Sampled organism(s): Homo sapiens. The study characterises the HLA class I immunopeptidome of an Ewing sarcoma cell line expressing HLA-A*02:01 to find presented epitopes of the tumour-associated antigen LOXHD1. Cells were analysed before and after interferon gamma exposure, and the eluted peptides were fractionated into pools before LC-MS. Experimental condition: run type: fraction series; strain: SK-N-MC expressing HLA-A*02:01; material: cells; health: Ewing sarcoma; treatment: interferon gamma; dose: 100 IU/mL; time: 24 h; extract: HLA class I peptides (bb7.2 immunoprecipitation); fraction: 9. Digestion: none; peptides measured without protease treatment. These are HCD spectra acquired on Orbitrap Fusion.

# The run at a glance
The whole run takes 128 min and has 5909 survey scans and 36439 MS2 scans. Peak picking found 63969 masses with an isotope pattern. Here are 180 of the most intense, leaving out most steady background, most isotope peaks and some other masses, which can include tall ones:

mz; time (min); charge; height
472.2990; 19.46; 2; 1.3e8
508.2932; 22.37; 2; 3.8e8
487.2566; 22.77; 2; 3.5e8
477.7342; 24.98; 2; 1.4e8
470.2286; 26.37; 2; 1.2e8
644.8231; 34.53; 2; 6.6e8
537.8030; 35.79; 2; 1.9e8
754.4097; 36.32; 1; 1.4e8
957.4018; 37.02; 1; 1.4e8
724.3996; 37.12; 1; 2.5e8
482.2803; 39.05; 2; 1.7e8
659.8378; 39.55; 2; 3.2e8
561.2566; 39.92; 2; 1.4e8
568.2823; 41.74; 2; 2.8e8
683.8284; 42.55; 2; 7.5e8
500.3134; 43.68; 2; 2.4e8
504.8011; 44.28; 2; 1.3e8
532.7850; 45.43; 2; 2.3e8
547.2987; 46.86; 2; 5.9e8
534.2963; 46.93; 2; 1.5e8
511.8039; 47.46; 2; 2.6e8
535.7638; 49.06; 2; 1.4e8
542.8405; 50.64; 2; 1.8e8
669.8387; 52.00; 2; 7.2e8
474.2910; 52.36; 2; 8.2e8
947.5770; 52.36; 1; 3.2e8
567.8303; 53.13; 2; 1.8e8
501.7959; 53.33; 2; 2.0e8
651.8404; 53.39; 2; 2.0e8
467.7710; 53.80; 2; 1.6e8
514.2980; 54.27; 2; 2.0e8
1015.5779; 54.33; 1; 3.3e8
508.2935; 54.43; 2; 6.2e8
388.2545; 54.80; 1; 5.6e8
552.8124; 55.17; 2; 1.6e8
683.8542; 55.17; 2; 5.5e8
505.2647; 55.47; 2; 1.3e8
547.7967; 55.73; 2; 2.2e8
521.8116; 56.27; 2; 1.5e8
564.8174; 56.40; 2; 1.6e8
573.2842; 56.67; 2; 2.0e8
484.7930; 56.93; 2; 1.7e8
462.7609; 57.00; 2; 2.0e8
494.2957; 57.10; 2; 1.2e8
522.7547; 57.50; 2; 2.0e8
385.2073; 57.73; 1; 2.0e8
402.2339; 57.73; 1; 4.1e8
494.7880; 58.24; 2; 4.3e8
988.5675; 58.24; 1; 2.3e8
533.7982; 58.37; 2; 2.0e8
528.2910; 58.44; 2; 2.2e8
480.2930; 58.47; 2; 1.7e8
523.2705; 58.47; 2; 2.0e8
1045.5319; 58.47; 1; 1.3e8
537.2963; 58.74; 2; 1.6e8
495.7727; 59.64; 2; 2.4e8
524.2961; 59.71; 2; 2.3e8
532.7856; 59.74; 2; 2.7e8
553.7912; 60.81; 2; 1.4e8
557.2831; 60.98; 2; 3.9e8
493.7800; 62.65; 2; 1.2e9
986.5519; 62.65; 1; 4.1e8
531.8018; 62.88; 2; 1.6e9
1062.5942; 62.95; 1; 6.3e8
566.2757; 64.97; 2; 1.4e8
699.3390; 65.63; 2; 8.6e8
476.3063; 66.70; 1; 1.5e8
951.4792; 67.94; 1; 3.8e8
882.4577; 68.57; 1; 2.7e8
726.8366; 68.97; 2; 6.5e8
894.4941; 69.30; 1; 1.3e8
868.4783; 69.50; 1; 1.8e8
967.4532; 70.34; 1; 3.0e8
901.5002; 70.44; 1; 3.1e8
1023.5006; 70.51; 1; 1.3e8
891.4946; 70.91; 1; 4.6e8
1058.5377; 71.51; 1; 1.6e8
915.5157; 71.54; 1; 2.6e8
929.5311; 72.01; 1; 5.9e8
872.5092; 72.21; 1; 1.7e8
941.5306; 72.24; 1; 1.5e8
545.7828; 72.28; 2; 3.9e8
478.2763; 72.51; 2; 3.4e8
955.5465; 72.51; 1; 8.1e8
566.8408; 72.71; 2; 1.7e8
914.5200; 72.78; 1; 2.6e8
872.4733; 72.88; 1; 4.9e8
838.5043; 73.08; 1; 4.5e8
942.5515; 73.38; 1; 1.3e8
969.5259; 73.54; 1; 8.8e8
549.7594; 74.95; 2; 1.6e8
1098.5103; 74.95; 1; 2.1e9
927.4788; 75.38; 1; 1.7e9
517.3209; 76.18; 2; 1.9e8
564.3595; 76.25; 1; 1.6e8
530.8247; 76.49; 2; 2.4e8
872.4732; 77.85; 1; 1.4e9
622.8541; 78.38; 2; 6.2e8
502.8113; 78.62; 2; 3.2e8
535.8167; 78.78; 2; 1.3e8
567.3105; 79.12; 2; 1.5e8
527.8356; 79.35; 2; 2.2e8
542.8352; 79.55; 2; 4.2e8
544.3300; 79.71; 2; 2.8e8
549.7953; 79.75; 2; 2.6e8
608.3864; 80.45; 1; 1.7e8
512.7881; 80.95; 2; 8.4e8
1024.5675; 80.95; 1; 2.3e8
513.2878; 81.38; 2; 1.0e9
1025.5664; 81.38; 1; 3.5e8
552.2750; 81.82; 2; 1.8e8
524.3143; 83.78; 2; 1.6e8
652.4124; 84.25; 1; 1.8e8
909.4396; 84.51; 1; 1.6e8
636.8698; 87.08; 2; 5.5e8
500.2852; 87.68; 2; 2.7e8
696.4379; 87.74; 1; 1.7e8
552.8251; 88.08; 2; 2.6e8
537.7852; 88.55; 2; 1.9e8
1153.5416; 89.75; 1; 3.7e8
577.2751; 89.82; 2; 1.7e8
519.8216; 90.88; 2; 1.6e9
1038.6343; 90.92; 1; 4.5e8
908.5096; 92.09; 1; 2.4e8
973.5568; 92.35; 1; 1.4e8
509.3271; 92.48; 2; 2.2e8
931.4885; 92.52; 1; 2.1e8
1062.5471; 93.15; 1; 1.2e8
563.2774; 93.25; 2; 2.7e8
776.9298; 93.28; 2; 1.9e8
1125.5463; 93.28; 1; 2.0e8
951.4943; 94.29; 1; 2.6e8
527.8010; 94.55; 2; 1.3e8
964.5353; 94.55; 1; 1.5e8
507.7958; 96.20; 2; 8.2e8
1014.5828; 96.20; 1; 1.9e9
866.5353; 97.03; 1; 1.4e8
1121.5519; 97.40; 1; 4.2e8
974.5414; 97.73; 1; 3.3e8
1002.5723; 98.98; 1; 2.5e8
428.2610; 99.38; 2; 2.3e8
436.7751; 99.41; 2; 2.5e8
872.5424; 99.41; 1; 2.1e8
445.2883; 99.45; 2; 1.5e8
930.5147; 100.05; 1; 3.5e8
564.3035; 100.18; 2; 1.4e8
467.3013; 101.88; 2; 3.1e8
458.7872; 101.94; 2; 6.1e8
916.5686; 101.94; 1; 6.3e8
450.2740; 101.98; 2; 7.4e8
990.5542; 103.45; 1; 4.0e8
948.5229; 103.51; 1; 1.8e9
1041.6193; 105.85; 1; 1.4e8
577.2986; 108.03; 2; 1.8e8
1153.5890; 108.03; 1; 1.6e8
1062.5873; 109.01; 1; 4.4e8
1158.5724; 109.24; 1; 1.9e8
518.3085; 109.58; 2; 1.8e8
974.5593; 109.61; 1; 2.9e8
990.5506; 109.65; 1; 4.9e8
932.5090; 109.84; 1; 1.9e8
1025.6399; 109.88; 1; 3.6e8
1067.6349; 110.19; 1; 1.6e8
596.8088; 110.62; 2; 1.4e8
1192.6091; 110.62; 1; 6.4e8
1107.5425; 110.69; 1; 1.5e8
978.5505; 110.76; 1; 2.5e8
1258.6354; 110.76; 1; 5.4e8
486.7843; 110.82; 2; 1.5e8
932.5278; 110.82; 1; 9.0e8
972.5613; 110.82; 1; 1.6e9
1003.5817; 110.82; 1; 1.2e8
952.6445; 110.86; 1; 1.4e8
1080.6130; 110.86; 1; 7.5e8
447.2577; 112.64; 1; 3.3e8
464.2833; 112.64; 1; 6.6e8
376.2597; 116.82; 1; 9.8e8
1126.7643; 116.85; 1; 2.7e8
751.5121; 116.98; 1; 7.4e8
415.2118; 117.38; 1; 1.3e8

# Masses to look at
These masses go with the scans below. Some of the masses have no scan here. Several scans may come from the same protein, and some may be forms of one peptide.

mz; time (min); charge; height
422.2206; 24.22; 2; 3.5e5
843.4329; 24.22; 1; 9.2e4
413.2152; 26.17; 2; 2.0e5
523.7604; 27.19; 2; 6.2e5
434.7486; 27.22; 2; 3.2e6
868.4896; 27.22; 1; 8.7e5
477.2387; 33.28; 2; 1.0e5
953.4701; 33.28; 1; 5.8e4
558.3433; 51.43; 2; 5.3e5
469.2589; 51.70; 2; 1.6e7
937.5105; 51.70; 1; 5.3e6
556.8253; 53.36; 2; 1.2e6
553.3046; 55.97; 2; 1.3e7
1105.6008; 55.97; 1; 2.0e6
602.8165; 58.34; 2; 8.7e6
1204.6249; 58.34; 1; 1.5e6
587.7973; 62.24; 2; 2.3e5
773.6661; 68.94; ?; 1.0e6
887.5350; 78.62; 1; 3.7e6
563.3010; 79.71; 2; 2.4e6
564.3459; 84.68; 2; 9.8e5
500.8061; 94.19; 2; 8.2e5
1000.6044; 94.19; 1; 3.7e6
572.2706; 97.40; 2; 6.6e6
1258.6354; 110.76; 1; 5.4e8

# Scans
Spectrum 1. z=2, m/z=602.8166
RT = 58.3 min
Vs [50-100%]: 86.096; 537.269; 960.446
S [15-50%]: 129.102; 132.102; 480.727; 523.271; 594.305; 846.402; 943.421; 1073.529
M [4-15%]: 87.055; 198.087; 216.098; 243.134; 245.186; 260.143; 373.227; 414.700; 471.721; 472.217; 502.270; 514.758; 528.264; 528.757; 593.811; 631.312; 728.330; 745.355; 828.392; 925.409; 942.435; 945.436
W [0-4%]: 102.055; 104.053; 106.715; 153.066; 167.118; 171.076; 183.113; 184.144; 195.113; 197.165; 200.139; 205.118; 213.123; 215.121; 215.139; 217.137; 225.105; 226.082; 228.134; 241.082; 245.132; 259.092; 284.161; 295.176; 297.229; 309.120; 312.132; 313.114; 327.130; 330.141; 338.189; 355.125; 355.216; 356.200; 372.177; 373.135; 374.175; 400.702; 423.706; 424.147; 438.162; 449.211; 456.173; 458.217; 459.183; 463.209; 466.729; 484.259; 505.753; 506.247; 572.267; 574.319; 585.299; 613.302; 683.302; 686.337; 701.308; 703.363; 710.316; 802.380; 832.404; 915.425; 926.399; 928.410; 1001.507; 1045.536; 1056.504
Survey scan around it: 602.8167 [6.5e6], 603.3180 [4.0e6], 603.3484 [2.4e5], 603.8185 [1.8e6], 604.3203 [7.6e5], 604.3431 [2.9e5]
Sequence: KMLEENTNIL
Reliability: 99%
Peaks accounted for:
ion	m/z
immonium L/I	86.096
immonium N	87.055
immonium E	102.055
immonium M	104.053
y1	132.102
internal NT-H2O	198.087
internal NI-CO	200.139
internal LE-CO	215.139
internal NT	216.098
internal ML-CO	217.137
internal NI	228.134
internal EE-H2O	241.082
internal LE	243.134
internal ML	245.132
y2	245.186
internal EE	259.092
b2	260.143
internal NTN-H2O	312.132
internal NTN	330.141
internal EEN-H2O	355.125
b3-H2O	355.216
b3-NH3	356.200
internal LEE	372.177
internal EEN	373.135
b3	373.227
internal MLE	374.175
b7-H2O^2+	414.700
b7^2+	423.706
internal ENTN	459.183
b8-H2O^2+	471.721
b8-NH3^2+	472.217
b8^2+	480.727
b4-H2O	484.259
b4	502.270
b9-H2O^2+	528.264
b9-NH3^2+	528.757
b9^2+	537.269
y5	574.319
precursor-H2O^2+	593.811
precursor-NH3^2+	594.305
b5-H2O	613.302
b5	631.312
y6-NH3	686.337
y6	703.363
b6-NH3	728.330
b6	745.355
b7-H2O	828.392
y7	832.404
b7	846.402
b8-H2O	942.435
b8-NH3	943.421
b8	960.446
a9	1045.536
b9-NH3	1056.504
b9	1073.529

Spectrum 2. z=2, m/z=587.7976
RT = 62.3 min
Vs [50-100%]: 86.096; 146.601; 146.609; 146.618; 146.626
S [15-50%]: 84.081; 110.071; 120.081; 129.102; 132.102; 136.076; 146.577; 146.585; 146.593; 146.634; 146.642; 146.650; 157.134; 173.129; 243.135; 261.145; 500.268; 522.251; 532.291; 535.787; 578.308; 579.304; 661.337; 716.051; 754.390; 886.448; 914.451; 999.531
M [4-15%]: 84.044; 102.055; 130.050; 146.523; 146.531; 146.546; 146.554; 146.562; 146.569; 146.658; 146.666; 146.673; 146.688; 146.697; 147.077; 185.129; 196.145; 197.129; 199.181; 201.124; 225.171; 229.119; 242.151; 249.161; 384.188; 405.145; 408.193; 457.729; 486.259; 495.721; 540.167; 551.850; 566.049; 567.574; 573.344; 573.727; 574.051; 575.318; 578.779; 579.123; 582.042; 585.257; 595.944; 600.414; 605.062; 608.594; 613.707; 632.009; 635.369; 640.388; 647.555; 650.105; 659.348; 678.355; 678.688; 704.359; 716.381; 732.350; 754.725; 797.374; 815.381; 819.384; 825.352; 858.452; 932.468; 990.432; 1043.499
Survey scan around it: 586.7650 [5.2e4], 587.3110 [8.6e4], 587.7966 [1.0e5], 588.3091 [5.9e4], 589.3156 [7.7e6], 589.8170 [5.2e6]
Sequence: unknown

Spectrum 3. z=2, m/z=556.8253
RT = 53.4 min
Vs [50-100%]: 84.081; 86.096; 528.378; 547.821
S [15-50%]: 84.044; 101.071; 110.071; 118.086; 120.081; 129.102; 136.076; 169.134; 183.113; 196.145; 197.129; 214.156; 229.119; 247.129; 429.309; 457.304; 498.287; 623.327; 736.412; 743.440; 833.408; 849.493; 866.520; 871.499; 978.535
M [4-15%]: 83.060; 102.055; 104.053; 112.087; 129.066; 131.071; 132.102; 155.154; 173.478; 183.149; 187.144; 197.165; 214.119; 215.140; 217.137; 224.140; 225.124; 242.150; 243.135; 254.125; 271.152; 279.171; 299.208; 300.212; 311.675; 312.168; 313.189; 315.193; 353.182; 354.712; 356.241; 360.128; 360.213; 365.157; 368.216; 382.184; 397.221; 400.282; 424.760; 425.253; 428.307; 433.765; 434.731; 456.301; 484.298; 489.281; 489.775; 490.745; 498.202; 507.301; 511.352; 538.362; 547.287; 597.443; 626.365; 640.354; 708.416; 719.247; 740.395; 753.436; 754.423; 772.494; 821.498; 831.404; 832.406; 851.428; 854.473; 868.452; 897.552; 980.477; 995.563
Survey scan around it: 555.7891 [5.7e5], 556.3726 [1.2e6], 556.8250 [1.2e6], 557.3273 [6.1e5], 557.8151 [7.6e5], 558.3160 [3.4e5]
Sequence: QIQNRIIEV
Reliability: 99%
Peaks accounted for:
ion	m/z
immonium E-H2O	84.044
immonium L/I	86.096
a1	101.071
immonium E	102.055
immonium R-NH3	112.087
y1	118.086
a2	214.156
internal IE-CO	215.140
b2-H2O	224.140
b2-NH3	225.124
y2-H2O	229.119
b2	242.150
internal IE	243.135
y2	247.129
internal NR	271.152
b5-H2O^2+	311.675
b5-NH3^2+	312.168
b3-NH3	353.182
y3	360.213
b6-H2O^2+	368.216
b7-H2O^2+	424.760
b7-NH3^2+	425.253
b7^2+	433.765
b8-H2O^2+	489.281
b8-NH3^2+	489.775
b8^2+	498.287
precursor-H2O^2+	547.821
b5-NH3	623.327
b5	640.354
b6-NH3	736.412
y6	743.440
b6	753.436
b7-NH3	849.493
y7-NH3	854.473
b7	866.520
y7	871.499
b8-NH3	978.535
b8	995.563

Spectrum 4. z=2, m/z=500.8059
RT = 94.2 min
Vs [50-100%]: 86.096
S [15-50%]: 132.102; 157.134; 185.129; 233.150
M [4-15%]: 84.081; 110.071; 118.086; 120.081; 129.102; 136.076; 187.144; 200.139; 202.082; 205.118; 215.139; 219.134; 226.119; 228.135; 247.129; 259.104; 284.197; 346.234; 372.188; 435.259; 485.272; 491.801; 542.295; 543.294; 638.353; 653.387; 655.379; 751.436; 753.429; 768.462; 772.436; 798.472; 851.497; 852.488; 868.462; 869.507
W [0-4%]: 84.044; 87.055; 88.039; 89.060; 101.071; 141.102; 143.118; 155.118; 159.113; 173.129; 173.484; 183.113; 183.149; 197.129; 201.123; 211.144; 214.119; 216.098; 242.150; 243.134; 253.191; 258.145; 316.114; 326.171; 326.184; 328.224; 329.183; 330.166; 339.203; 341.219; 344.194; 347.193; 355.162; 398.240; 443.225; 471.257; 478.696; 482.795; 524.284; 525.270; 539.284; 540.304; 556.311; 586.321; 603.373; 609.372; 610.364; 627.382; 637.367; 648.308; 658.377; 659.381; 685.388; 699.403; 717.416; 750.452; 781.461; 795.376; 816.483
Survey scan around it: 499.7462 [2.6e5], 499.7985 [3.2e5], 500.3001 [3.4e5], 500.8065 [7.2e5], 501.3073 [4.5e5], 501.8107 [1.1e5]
Sequence: ALVNSGILTI
Reliability: 99%
Peaks accounted for:
ion	m/z
immonium L/I	86.096
immonium N	87.055
y1	132.102
a2	157.134
b2	185.129
internal NS	202.082
internal VN	214.119
y2-H2O	215.139
y2	233.150
internal SGI	258.145
internal NSG	259.104
b3	284.197
y3-H2O	328.224
y3	346.234
internal NSGI	372.188
b4	398.240
b5	485.272
precursor-H2O^2+	491.801
b6-H2O	524.284
b6-NH3	525.270
b6	542.295
y6	603.373
a7	627.382
b7-H2O	637.367
b7-NH3	638.353
b7	655.379
y7-H2O	699.403
y7	717.416
b8-H2O	750.452
b8-NH3	751.436
b8	768.462
y8-H2O	798.472
y8	816.483
b9-H2O	851.497
b9-NH3	852.488
b9	869.507

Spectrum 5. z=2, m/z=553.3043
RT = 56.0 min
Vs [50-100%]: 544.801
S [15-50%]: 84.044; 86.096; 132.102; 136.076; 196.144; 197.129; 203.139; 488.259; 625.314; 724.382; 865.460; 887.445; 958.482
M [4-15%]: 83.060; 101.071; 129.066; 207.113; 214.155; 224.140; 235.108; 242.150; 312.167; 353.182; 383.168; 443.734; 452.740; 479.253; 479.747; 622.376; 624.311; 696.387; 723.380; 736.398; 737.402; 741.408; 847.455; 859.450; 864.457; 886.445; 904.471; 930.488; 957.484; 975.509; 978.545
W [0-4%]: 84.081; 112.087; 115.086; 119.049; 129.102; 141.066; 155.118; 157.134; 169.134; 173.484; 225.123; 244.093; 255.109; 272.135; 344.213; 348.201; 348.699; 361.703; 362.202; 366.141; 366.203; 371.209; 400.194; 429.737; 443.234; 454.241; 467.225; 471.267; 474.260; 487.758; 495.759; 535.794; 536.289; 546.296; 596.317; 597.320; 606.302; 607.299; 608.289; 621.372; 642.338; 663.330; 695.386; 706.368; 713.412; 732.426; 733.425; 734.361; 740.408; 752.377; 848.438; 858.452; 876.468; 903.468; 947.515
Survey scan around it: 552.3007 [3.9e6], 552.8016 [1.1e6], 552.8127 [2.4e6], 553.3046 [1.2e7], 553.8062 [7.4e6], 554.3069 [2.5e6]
Sequence: QLQDRVYAL
Reliability: 99%
Peaks accounted for:
ion	m/z
immonium Q-NH3	84.044
immonium L/I	86.096
a1	101.071
immonium R-NH3	112.087
y1	132.102
immonium Y	136.076
y2	203.139
internal YA-CO	207.113
a2	214.155
b2-H2O	224.140
b2-NH3	225.123
internal YA	235.108
b2	242.150
internal QD	244.093
internal DR	272.135
b5-H2O^2+	312.167
b3-NH3	353.182
b6-H2O^2+	361.703
y3	366.203
internal QDR	400.194
b7-H2O^2+	443.234
b4-H2O	467.225
b8^2+	487.758
y5	621.372
b5-NH3	624.311
b6-NH3	723.380
y6	736.398
b6	740.408
y7	864.457
b7-NH3	886.445
b7	903.468
b8-NH3	957.484

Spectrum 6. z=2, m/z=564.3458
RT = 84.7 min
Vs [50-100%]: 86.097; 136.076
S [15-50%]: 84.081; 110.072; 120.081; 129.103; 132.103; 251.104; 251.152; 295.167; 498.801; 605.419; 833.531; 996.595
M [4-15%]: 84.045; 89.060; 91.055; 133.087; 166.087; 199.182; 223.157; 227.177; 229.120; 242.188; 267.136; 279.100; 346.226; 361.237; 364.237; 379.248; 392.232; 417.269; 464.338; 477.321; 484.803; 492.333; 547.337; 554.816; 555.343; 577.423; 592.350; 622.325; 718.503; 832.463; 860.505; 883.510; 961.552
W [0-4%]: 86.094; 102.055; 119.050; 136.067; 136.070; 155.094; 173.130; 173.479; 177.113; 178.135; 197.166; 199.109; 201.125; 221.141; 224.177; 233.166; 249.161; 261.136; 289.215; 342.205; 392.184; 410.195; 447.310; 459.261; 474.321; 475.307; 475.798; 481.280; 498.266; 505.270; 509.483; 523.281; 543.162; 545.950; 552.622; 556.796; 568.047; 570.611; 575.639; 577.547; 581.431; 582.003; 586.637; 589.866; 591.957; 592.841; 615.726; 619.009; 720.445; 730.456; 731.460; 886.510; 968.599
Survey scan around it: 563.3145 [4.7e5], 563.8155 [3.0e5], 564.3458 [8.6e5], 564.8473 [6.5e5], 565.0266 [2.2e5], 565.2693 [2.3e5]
Sequence: KLHLILDYI
Reliability: 98%
Peaks accounted for:
ion	m/z
immonium K-NH3	84.081
immonium L/I	86.097
immonium H	110.072
y1	132.103
immonium Y	136.076
internal LI-CO	199.182
internal LD-CO	201.125
internal LH-CO	223.157
b2-H2O	224.177
internal LI	227.177
internal LD	229.120
b2	242.188
internal DY-CO	251.104
internal LH	251.152
internal DY	279.100
y2	295.167
internal ILD	342.205
b3-H2O	361.237
internal LHL	364.237
b3	379.248
y3-H2O	392.184
y3	410.195
b7^2+	417.269
a4	464.338
b4-H2O	474.321
b4-NH3	475.307
internal LHLI	477.321
b4	492.333
b8^2+	498.801
y4-H2O	505.270
y4	523.281
precursor-H2O^2+	555.343
a5	577.423
b5	605.419
b6	718.503
b7	833.531
y7	886.510
a8	968.599
b8	996.595

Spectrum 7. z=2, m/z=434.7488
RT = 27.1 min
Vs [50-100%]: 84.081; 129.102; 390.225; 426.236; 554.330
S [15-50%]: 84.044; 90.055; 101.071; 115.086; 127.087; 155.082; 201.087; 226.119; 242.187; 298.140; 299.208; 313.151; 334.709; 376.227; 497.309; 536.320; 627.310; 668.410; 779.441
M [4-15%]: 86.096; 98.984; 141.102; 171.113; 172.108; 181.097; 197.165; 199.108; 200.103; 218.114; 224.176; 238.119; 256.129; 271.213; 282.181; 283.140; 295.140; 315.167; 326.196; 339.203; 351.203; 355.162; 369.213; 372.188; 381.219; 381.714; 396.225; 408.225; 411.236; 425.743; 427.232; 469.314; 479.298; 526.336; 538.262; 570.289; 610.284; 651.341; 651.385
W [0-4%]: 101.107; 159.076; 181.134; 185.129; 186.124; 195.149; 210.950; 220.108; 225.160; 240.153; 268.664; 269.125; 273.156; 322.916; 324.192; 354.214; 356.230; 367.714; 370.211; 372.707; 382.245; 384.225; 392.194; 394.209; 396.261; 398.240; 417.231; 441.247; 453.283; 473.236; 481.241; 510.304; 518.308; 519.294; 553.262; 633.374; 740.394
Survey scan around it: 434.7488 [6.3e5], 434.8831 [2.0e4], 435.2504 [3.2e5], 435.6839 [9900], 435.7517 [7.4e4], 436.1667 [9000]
Sequence: KLGPTGPQA
Reliability: 99%
Peaks accounted for:
ion	m/z
immonium Q-NH3	84.044
immonium K-NH3	84.081
immonium L/I	86.096
y1	90.055
immonium Q	101.071
a1	101.107
internal GP-CO	127.087
internal GP	155.082
internal TG	159.076
internal LG	171.113
internal PT-H2O	181.097
internal PT	199.108
y2-H2O	200.103
y2-NH3	201.087
y2	218.114
b2-H2O	224.176
b2-NH3	225.160
internal PQ	226.119
internal GPT-H2O	238.119
b5-H2O^2+	240.153
b2	242.187
internal GPT	256.129
b6-H2O^2+	268.664
a3	271.213
b3-NH3	282.181
internal GPQ	283.140
y3-NH3	298.140
b3	299.208
internal GPTG	313.151
y3	315.167
b7^2+	326.196
y4-NH3	355.162
internal LGPT	369.213
y4	372.188
b8-H2O^2+	381.219
b8-NH3^2+	381.714
b8^2+	390.225
b4	396.261
precursor-H2O^2+	425.743
precursor-NH3^2+	426.236
a5	469.314
y5	473.236
b5-H2O	479.298
internal PTGPQ	481.241
b5	497.309
a6	526.336
b6-H2O	536.320
y6-NH3	553.262
b6	554.330
y6	570.289
y7-NH3	610.284
y7	627.310
b7-H2O	633.374
b7	651.385
y8	740.394
b8	779.441

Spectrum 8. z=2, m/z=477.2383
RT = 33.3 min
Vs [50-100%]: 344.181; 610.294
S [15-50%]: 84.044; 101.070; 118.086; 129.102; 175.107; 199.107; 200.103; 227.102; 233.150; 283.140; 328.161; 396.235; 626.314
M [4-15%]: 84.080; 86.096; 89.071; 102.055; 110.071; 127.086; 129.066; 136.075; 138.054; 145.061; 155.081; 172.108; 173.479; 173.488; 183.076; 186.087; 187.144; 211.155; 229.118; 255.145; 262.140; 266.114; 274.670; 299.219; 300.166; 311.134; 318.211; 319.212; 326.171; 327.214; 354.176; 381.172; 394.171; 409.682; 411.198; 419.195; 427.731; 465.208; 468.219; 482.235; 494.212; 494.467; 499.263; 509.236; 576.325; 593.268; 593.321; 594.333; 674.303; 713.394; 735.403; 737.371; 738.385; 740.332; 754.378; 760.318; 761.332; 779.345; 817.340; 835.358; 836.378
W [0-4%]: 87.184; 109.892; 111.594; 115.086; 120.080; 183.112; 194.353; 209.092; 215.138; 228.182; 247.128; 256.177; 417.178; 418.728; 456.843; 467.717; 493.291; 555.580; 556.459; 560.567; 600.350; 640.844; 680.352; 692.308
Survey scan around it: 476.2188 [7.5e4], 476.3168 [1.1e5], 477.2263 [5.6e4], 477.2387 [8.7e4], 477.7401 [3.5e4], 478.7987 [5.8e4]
Sequence: AQQPGQPEV
Reliability: 99%
Peaks accounted for:
ion	m/z
immonium E-H2O	84.044
immonium Q	101.070
immonium E	102.055
y1	118.086
a2	172.108
b2-NH3	183.076
b2	200.103
y2-H2O	229.118
y2	247.128
internal QPG	283.140
a3	300.166
b3-NH3	311.134
y3-H2O	326.171
b3	328.161
y3	344.181
internal QQP	354.176
internal QQPG	411.198
b5-NH3	465.208
b5	482.235
internal PGQPE	509.236
b6-NH3	593.268
b6	610.294
y6	626.314
y7	754.378

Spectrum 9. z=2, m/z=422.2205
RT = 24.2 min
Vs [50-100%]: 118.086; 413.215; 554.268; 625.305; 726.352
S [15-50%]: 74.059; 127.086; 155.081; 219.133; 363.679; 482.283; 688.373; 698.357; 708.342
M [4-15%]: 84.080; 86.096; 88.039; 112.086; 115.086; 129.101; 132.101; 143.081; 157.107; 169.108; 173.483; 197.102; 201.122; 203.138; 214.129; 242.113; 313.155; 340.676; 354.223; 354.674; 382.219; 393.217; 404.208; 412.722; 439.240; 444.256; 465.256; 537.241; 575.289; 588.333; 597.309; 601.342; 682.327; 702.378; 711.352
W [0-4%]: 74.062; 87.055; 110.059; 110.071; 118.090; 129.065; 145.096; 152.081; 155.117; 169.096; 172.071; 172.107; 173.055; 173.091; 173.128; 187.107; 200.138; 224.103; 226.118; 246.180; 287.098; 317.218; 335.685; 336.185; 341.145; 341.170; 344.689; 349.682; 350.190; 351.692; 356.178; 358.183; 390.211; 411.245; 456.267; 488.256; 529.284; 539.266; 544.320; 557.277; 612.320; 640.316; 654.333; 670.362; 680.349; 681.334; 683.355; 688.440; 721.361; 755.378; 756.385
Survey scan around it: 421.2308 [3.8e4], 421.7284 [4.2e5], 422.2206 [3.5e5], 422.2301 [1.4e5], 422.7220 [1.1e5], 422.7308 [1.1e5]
Sequence: RGPAGDATV
Reliability: 99%
Peaks accounted for:
ion	m/z
immonium T	74.059
immonium D	88.039
immonium R-NH3	112.086
y1	118.086
internal GP-CO	127.086
internal AG	129.065
internal AT-CO	145.096
internal GP	155.081
internal PA	169.096
internal GD	173.055
internal AT	173.091
b2-NH3	197.102
y2-H2O	201.122
b2	214.129
y2	219.133
internal GPA	226.118
b7^2+	313.155
internal PAGD	341.145
a4	354.223
b8-H2O^2+	354.674
b8^2+	363.679
b4	382.219
a5	411.245
precursor-H2O^2+	413.215
b5	439.240
b6-NH3	537.241
b6	554.268
a7	597.309
b7	625.305
a8	698.357
b8-H2O	708.342
b8	726.352

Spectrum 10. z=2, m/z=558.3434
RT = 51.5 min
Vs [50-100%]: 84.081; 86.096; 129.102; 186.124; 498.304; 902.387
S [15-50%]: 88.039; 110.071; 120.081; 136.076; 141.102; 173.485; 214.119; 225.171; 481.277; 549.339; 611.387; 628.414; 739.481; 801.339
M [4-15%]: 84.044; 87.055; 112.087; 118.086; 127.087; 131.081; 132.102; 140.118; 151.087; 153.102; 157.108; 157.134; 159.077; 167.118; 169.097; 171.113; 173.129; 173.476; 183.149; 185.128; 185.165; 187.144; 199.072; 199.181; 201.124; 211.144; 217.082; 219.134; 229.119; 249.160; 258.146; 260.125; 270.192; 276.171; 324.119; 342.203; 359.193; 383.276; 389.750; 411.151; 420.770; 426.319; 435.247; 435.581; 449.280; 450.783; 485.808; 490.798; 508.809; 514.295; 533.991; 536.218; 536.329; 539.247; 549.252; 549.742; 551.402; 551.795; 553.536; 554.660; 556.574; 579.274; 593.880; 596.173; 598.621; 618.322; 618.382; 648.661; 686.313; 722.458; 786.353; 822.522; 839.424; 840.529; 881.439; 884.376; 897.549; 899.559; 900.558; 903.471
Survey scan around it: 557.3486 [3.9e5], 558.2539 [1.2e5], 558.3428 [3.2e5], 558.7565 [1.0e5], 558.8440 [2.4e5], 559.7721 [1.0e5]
Sequence: RILDLKTGTV
Reliability: 99%
Peaks accounted for:
ion	m/z
immonium K-NH3	84.081
immonium L/I	86.096
immonium D	88.039
immonium R-NH3	112.087
y1	118.086
y2-H2O	201.124
y2	219.134
y3-H2O	258.146
internal TGT	260.125
b2	270.192
internal ILD	342.203
y4-H2O	359.193
b3	383.276
b7^2+	420.770
b8^2+	449.280
b4-NH3	481.277
b9-H2O^2+	490.798
b4	498.304
precursor-H2O^2+	549.339
b5	611.387
y6	618.382
b6-NH3	722.458
b6	739.481
b7-H2O	822.522
b7	840.529
b8	897.549

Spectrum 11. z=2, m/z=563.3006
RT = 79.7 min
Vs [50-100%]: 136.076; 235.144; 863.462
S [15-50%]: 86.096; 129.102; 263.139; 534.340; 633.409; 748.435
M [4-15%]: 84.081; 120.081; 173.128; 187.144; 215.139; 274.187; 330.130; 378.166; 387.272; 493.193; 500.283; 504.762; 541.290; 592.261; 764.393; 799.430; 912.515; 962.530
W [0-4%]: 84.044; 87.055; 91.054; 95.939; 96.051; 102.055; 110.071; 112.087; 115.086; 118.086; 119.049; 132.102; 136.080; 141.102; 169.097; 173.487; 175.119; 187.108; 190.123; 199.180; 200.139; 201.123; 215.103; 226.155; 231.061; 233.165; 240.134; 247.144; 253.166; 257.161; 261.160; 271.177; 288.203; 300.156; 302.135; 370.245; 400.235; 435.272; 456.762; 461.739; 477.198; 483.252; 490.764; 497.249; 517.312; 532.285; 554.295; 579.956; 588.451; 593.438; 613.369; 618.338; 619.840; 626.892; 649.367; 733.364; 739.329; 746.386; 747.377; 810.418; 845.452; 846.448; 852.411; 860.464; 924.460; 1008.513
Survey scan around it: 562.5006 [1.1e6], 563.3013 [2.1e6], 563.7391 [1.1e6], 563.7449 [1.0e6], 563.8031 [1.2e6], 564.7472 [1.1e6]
Sequence: YVDDVFLRV
Reliability: 99%
Peaks accounted for:
ion	m/z
immonium L/I	86.096
immonium R-NH3	112.087
y1	118.086
immonium F	120.081
immonium Y	136.076
internal VD-CO	187.108
internal VD	215.103
internal DD	231.061
internal FL-CO	233.165
a2	235.144
internal VF	247.144
y2-NH3	257.161
internal FL	261.160
b2	263.139
y2	274.187
internal VDD	330.130
y3-NH3	370.245
b3	378.166
y3	387.272
internal DDVF	477.198
b4	493.193
b8^2+	504.762
y4-NH3	517.312
y4	534.340
precursor-H2O^2+	554.295
b5	592.261
y5	633.409
b6	739.329
y6	748.435
y7-H2O	845.452
b7	852.411
y7	863.462
y8	962.530
b8	1008.513
Looks chimeric with: SLNFRDIM(ox)L [z=2] - y1 132.102, b2 201.123, b5 618.338, b6 733.364, y6 810.418, b7 846.448, y7 924.460

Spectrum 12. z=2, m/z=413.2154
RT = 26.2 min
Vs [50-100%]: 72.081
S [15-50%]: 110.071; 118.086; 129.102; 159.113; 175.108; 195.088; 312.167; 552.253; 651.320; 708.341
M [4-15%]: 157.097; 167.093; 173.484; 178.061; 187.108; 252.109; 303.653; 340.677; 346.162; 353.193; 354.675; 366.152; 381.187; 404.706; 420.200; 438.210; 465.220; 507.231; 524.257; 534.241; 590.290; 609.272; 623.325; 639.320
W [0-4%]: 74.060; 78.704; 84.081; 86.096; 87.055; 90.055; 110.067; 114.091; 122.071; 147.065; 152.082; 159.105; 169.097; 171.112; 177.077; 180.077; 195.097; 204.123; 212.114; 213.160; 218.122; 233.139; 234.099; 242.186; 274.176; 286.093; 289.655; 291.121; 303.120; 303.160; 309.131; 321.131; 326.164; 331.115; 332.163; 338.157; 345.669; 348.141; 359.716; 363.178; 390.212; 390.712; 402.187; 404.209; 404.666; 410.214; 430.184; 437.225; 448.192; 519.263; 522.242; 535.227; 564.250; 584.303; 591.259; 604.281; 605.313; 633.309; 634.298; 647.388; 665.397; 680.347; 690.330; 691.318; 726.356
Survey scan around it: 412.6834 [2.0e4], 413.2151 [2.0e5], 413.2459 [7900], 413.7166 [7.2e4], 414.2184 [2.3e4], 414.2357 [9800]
Sequence: SVGHGNVGV
Reliability: 99%
Peaks accounted for:
ion	m/z
immonium V	72.081
immonium N	87.055
immonium H	110.071
y1	118.086
y2-H2O	157.097
a2	159.113
internal GH-CO	167.093
b2-H2O	169.097
y2	175.108
b2	187.108
internal GH	195.088
internal GHG	252.109
y3	274.176
internal HGN	309.131
b7^2+	326.164
b8-H2O^2+	345.669
b8-NH3^2+	346.162
a4	353.193
b8^2+	354.675
b4-H2O	363.178
internal GHGN	366.152
b4	381.187
precursor-H2O^2+	404.209
a5	410.214
b5-H2O	420.200
b5	438.210
a6	524.257
b6-H2O	534.241
b6-NH3	535.227
b6	552.253
a7	623.325
b7-H2O	633.309
b7-NH3	634.298
y7	639.320
b7	651.320
a8	680.347
b8-H2O	690.330
b8-NH3	691.318
b8	708.341

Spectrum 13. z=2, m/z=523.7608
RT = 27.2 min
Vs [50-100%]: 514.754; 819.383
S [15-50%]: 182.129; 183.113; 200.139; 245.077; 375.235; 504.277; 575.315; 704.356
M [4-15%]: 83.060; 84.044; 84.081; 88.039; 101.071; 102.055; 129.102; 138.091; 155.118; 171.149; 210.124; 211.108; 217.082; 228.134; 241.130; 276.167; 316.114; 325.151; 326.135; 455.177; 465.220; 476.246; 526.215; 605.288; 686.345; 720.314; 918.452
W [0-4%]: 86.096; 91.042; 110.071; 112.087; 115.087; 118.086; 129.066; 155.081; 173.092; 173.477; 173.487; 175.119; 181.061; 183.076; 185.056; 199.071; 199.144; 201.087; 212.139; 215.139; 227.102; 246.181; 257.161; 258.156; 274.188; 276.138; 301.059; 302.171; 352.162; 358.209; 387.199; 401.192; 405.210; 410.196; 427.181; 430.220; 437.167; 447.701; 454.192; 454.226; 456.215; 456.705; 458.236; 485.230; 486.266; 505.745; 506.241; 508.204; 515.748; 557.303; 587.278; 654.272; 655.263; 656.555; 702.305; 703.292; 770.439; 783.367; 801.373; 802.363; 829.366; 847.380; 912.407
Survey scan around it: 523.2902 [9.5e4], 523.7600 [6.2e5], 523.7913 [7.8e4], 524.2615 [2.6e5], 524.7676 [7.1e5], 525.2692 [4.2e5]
Sequence: QVDEAETRV
Reliability: 99%
Peaks accounted for:
ion	m/z
immonium E-H2O	84.044
immonium D	88.039
a1	101.071
immonium E	102.055
immonium R-NH3	112.087
y1	118.086
internal EA-CO	173.092
internal EA-H2O	183.076
a2	200.139
internal EA	201.087
b2-H2O	210.124
b2-NH3	211.108
internal DE-CO	217.082
b2	228.134
internal DE	245.077
y2-NH3	257.161
internal TR	258.156
y2	274.188
internal DEA	316.114
b3-H2O	325.151
b3-NH3	326.135
y3-NH3	358.209
y3	375.235
internal ETR	387.199
y7-H2O^2+	401.192
y7^2+	410.196
b4-H2O	454.192
b4-NH3	455.177
b8-H2O^2+	456.215
b8-NH3^2+	456.705
internal AETR	458.236
b8^2+	465.220
y4-H2O	486.266
y4	504.277
precursor-H2O^2+	514.754
b5-NH3	526.215
y5-H2O	557.303
y5	575.315
b6-H2O	654.272
b6-NH3	655.263
y6-H2O	686.345
y6	704.356
y7-H2O	801.373
y7-NH3	802.363
y7	819.383
b8-NH3	912.407
y8	918.452

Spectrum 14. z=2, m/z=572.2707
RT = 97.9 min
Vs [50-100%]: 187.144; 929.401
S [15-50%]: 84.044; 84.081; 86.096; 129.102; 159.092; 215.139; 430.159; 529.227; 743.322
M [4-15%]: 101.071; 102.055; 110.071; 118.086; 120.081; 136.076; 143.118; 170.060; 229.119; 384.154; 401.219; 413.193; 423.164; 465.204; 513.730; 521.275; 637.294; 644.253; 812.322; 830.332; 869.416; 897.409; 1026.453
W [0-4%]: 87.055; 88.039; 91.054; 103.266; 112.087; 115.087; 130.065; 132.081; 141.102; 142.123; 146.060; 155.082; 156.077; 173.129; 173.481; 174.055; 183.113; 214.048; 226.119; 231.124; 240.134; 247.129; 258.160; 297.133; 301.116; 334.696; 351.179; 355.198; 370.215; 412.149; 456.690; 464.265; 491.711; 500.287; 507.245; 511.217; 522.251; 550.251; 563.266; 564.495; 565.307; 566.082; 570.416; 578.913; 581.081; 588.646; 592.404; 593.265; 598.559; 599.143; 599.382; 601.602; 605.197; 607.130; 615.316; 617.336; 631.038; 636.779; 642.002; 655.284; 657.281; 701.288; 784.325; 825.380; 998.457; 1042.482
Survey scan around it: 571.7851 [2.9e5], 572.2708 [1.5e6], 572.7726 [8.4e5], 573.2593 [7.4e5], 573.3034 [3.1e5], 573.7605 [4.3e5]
Sequence: no peptide assigned

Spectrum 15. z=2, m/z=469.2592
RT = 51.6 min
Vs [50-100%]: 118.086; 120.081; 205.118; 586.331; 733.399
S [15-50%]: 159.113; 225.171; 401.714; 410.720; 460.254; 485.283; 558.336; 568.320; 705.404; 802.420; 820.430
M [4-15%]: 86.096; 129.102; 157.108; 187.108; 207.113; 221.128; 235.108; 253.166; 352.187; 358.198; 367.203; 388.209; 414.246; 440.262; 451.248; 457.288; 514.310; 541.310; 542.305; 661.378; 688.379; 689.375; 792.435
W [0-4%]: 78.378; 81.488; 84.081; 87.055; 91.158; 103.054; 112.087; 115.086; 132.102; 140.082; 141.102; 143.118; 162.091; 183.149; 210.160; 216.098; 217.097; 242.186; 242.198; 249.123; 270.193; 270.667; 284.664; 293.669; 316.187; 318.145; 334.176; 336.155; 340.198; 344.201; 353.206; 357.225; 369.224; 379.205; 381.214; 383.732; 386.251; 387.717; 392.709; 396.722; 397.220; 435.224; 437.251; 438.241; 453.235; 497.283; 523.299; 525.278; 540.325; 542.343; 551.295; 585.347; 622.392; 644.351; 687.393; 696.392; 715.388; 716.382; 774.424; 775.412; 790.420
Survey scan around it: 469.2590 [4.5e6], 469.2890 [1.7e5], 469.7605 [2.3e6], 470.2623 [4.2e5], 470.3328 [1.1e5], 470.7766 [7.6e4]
Sequence: RISGATFSV
Reliability: 99%
Peaks accounted for:
ion	m/z
immonium L/I	86.096
immonium R-NH3	112.087
y1	118.086
immonium F	120.081
y2-H2O	187.108
y2	205.118
internal FS-CO	207.113
internal SGA	216.098
internal FS-H2O	217.097
internal TF-CO	221.128
internal FS	235.108
a2	242.198
internal TF	249.123
b2-NH3	253.166
b2	270.193
b6-H2O^2+	284.664
b6^2+	293.669
internal TFS-H2O	318.145
y3-H2O	334.176
internal TFS	336.155
b3-NH3	340.198
y3	352.187
b3	357.225
b7-H2O^2+	358.198
b7^2+	367.203
a4	386.251
b4-NH3	397.220
b8-H2O^2+	401.714
b8^2+	410.720
b4	414.246
y4-H2O	435.224
y4	453.235
a5	457.288
precursor-H2O^2+	460.254
b5	485.283
a6	558.336
b6-H2O	568.320
b6	586.331
a7	705.404
b7-H2O	715.388
b7	733.399
a8	792.435
b8-H2O	802.420
b8	820.430

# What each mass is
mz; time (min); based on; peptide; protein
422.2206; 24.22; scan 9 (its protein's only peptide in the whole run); RGPAGDATV; SLC1A5 (rests on one peptide)
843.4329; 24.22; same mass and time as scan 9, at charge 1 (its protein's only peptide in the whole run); RGPAGDATV; SLC1A5 (rests on one peptide)
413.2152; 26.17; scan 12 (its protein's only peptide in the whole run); SVGHGNVGV; LOXHD1 (rests on one peptide)
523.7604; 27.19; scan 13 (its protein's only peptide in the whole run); QVDEAETRV; UTP3 (rests on one peptide)
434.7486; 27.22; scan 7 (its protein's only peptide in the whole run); KLGPTGPQA; TEAD2 (rests on one peptide)
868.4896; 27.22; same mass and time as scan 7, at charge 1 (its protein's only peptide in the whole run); KLGPTGPQA; TEAD2 (rests on one peptide)
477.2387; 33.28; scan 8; AQQPGQPEV; ARNT
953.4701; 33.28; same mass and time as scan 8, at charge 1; AQQPGQPEV; ARNT
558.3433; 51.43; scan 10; RILDLKTGTV; ARNT (or a close relative)
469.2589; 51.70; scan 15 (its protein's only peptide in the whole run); RISGATFSV; PSMB5 (rests on one peptide)
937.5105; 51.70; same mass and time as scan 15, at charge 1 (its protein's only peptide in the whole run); RISGATFSV; PSMB5 (rests on one peptide)
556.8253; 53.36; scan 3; QIQNRIIEV; TRIM24
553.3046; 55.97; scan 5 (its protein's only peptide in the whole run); QLQDRVYAL; TMCO6 (rests on one peptide)
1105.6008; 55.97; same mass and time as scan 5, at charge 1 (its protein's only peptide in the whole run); QLQDRVYAL; TMCO6 (rests on one peptide)
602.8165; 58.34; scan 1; KMLEENTNIL; TMOD3
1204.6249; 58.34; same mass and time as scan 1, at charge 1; KMLEENTNIL; TMOD3
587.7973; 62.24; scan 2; not assigned; -
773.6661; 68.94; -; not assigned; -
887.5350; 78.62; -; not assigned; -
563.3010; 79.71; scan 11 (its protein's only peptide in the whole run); YVDDVFLRV; ABCA7 (rests on one peptide)
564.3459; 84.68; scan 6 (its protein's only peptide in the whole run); KLHLILDYI; RPS6KA5 (rests on one peptide)
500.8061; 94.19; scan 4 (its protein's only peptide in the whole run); ALVNSGILTI; ZXDA (or a close relative) (rests on one peptide)
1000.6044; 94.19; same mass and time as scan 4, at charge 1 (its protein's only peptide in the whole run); ALVNSGILTI; ZXDA (or a close relative) (rests on one peptide)
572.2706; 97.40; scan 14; not assigned; -
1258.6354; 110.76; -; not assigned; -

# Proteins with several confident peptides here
- Scans 8 and 10: 2 peptides of Aryl hydrocarbon receptor nuclear translocator (ARNT, P27540). These scans cover residues 235-244 and 750-758 of its 789 residues. 1 of the peptides could also come from a close relative.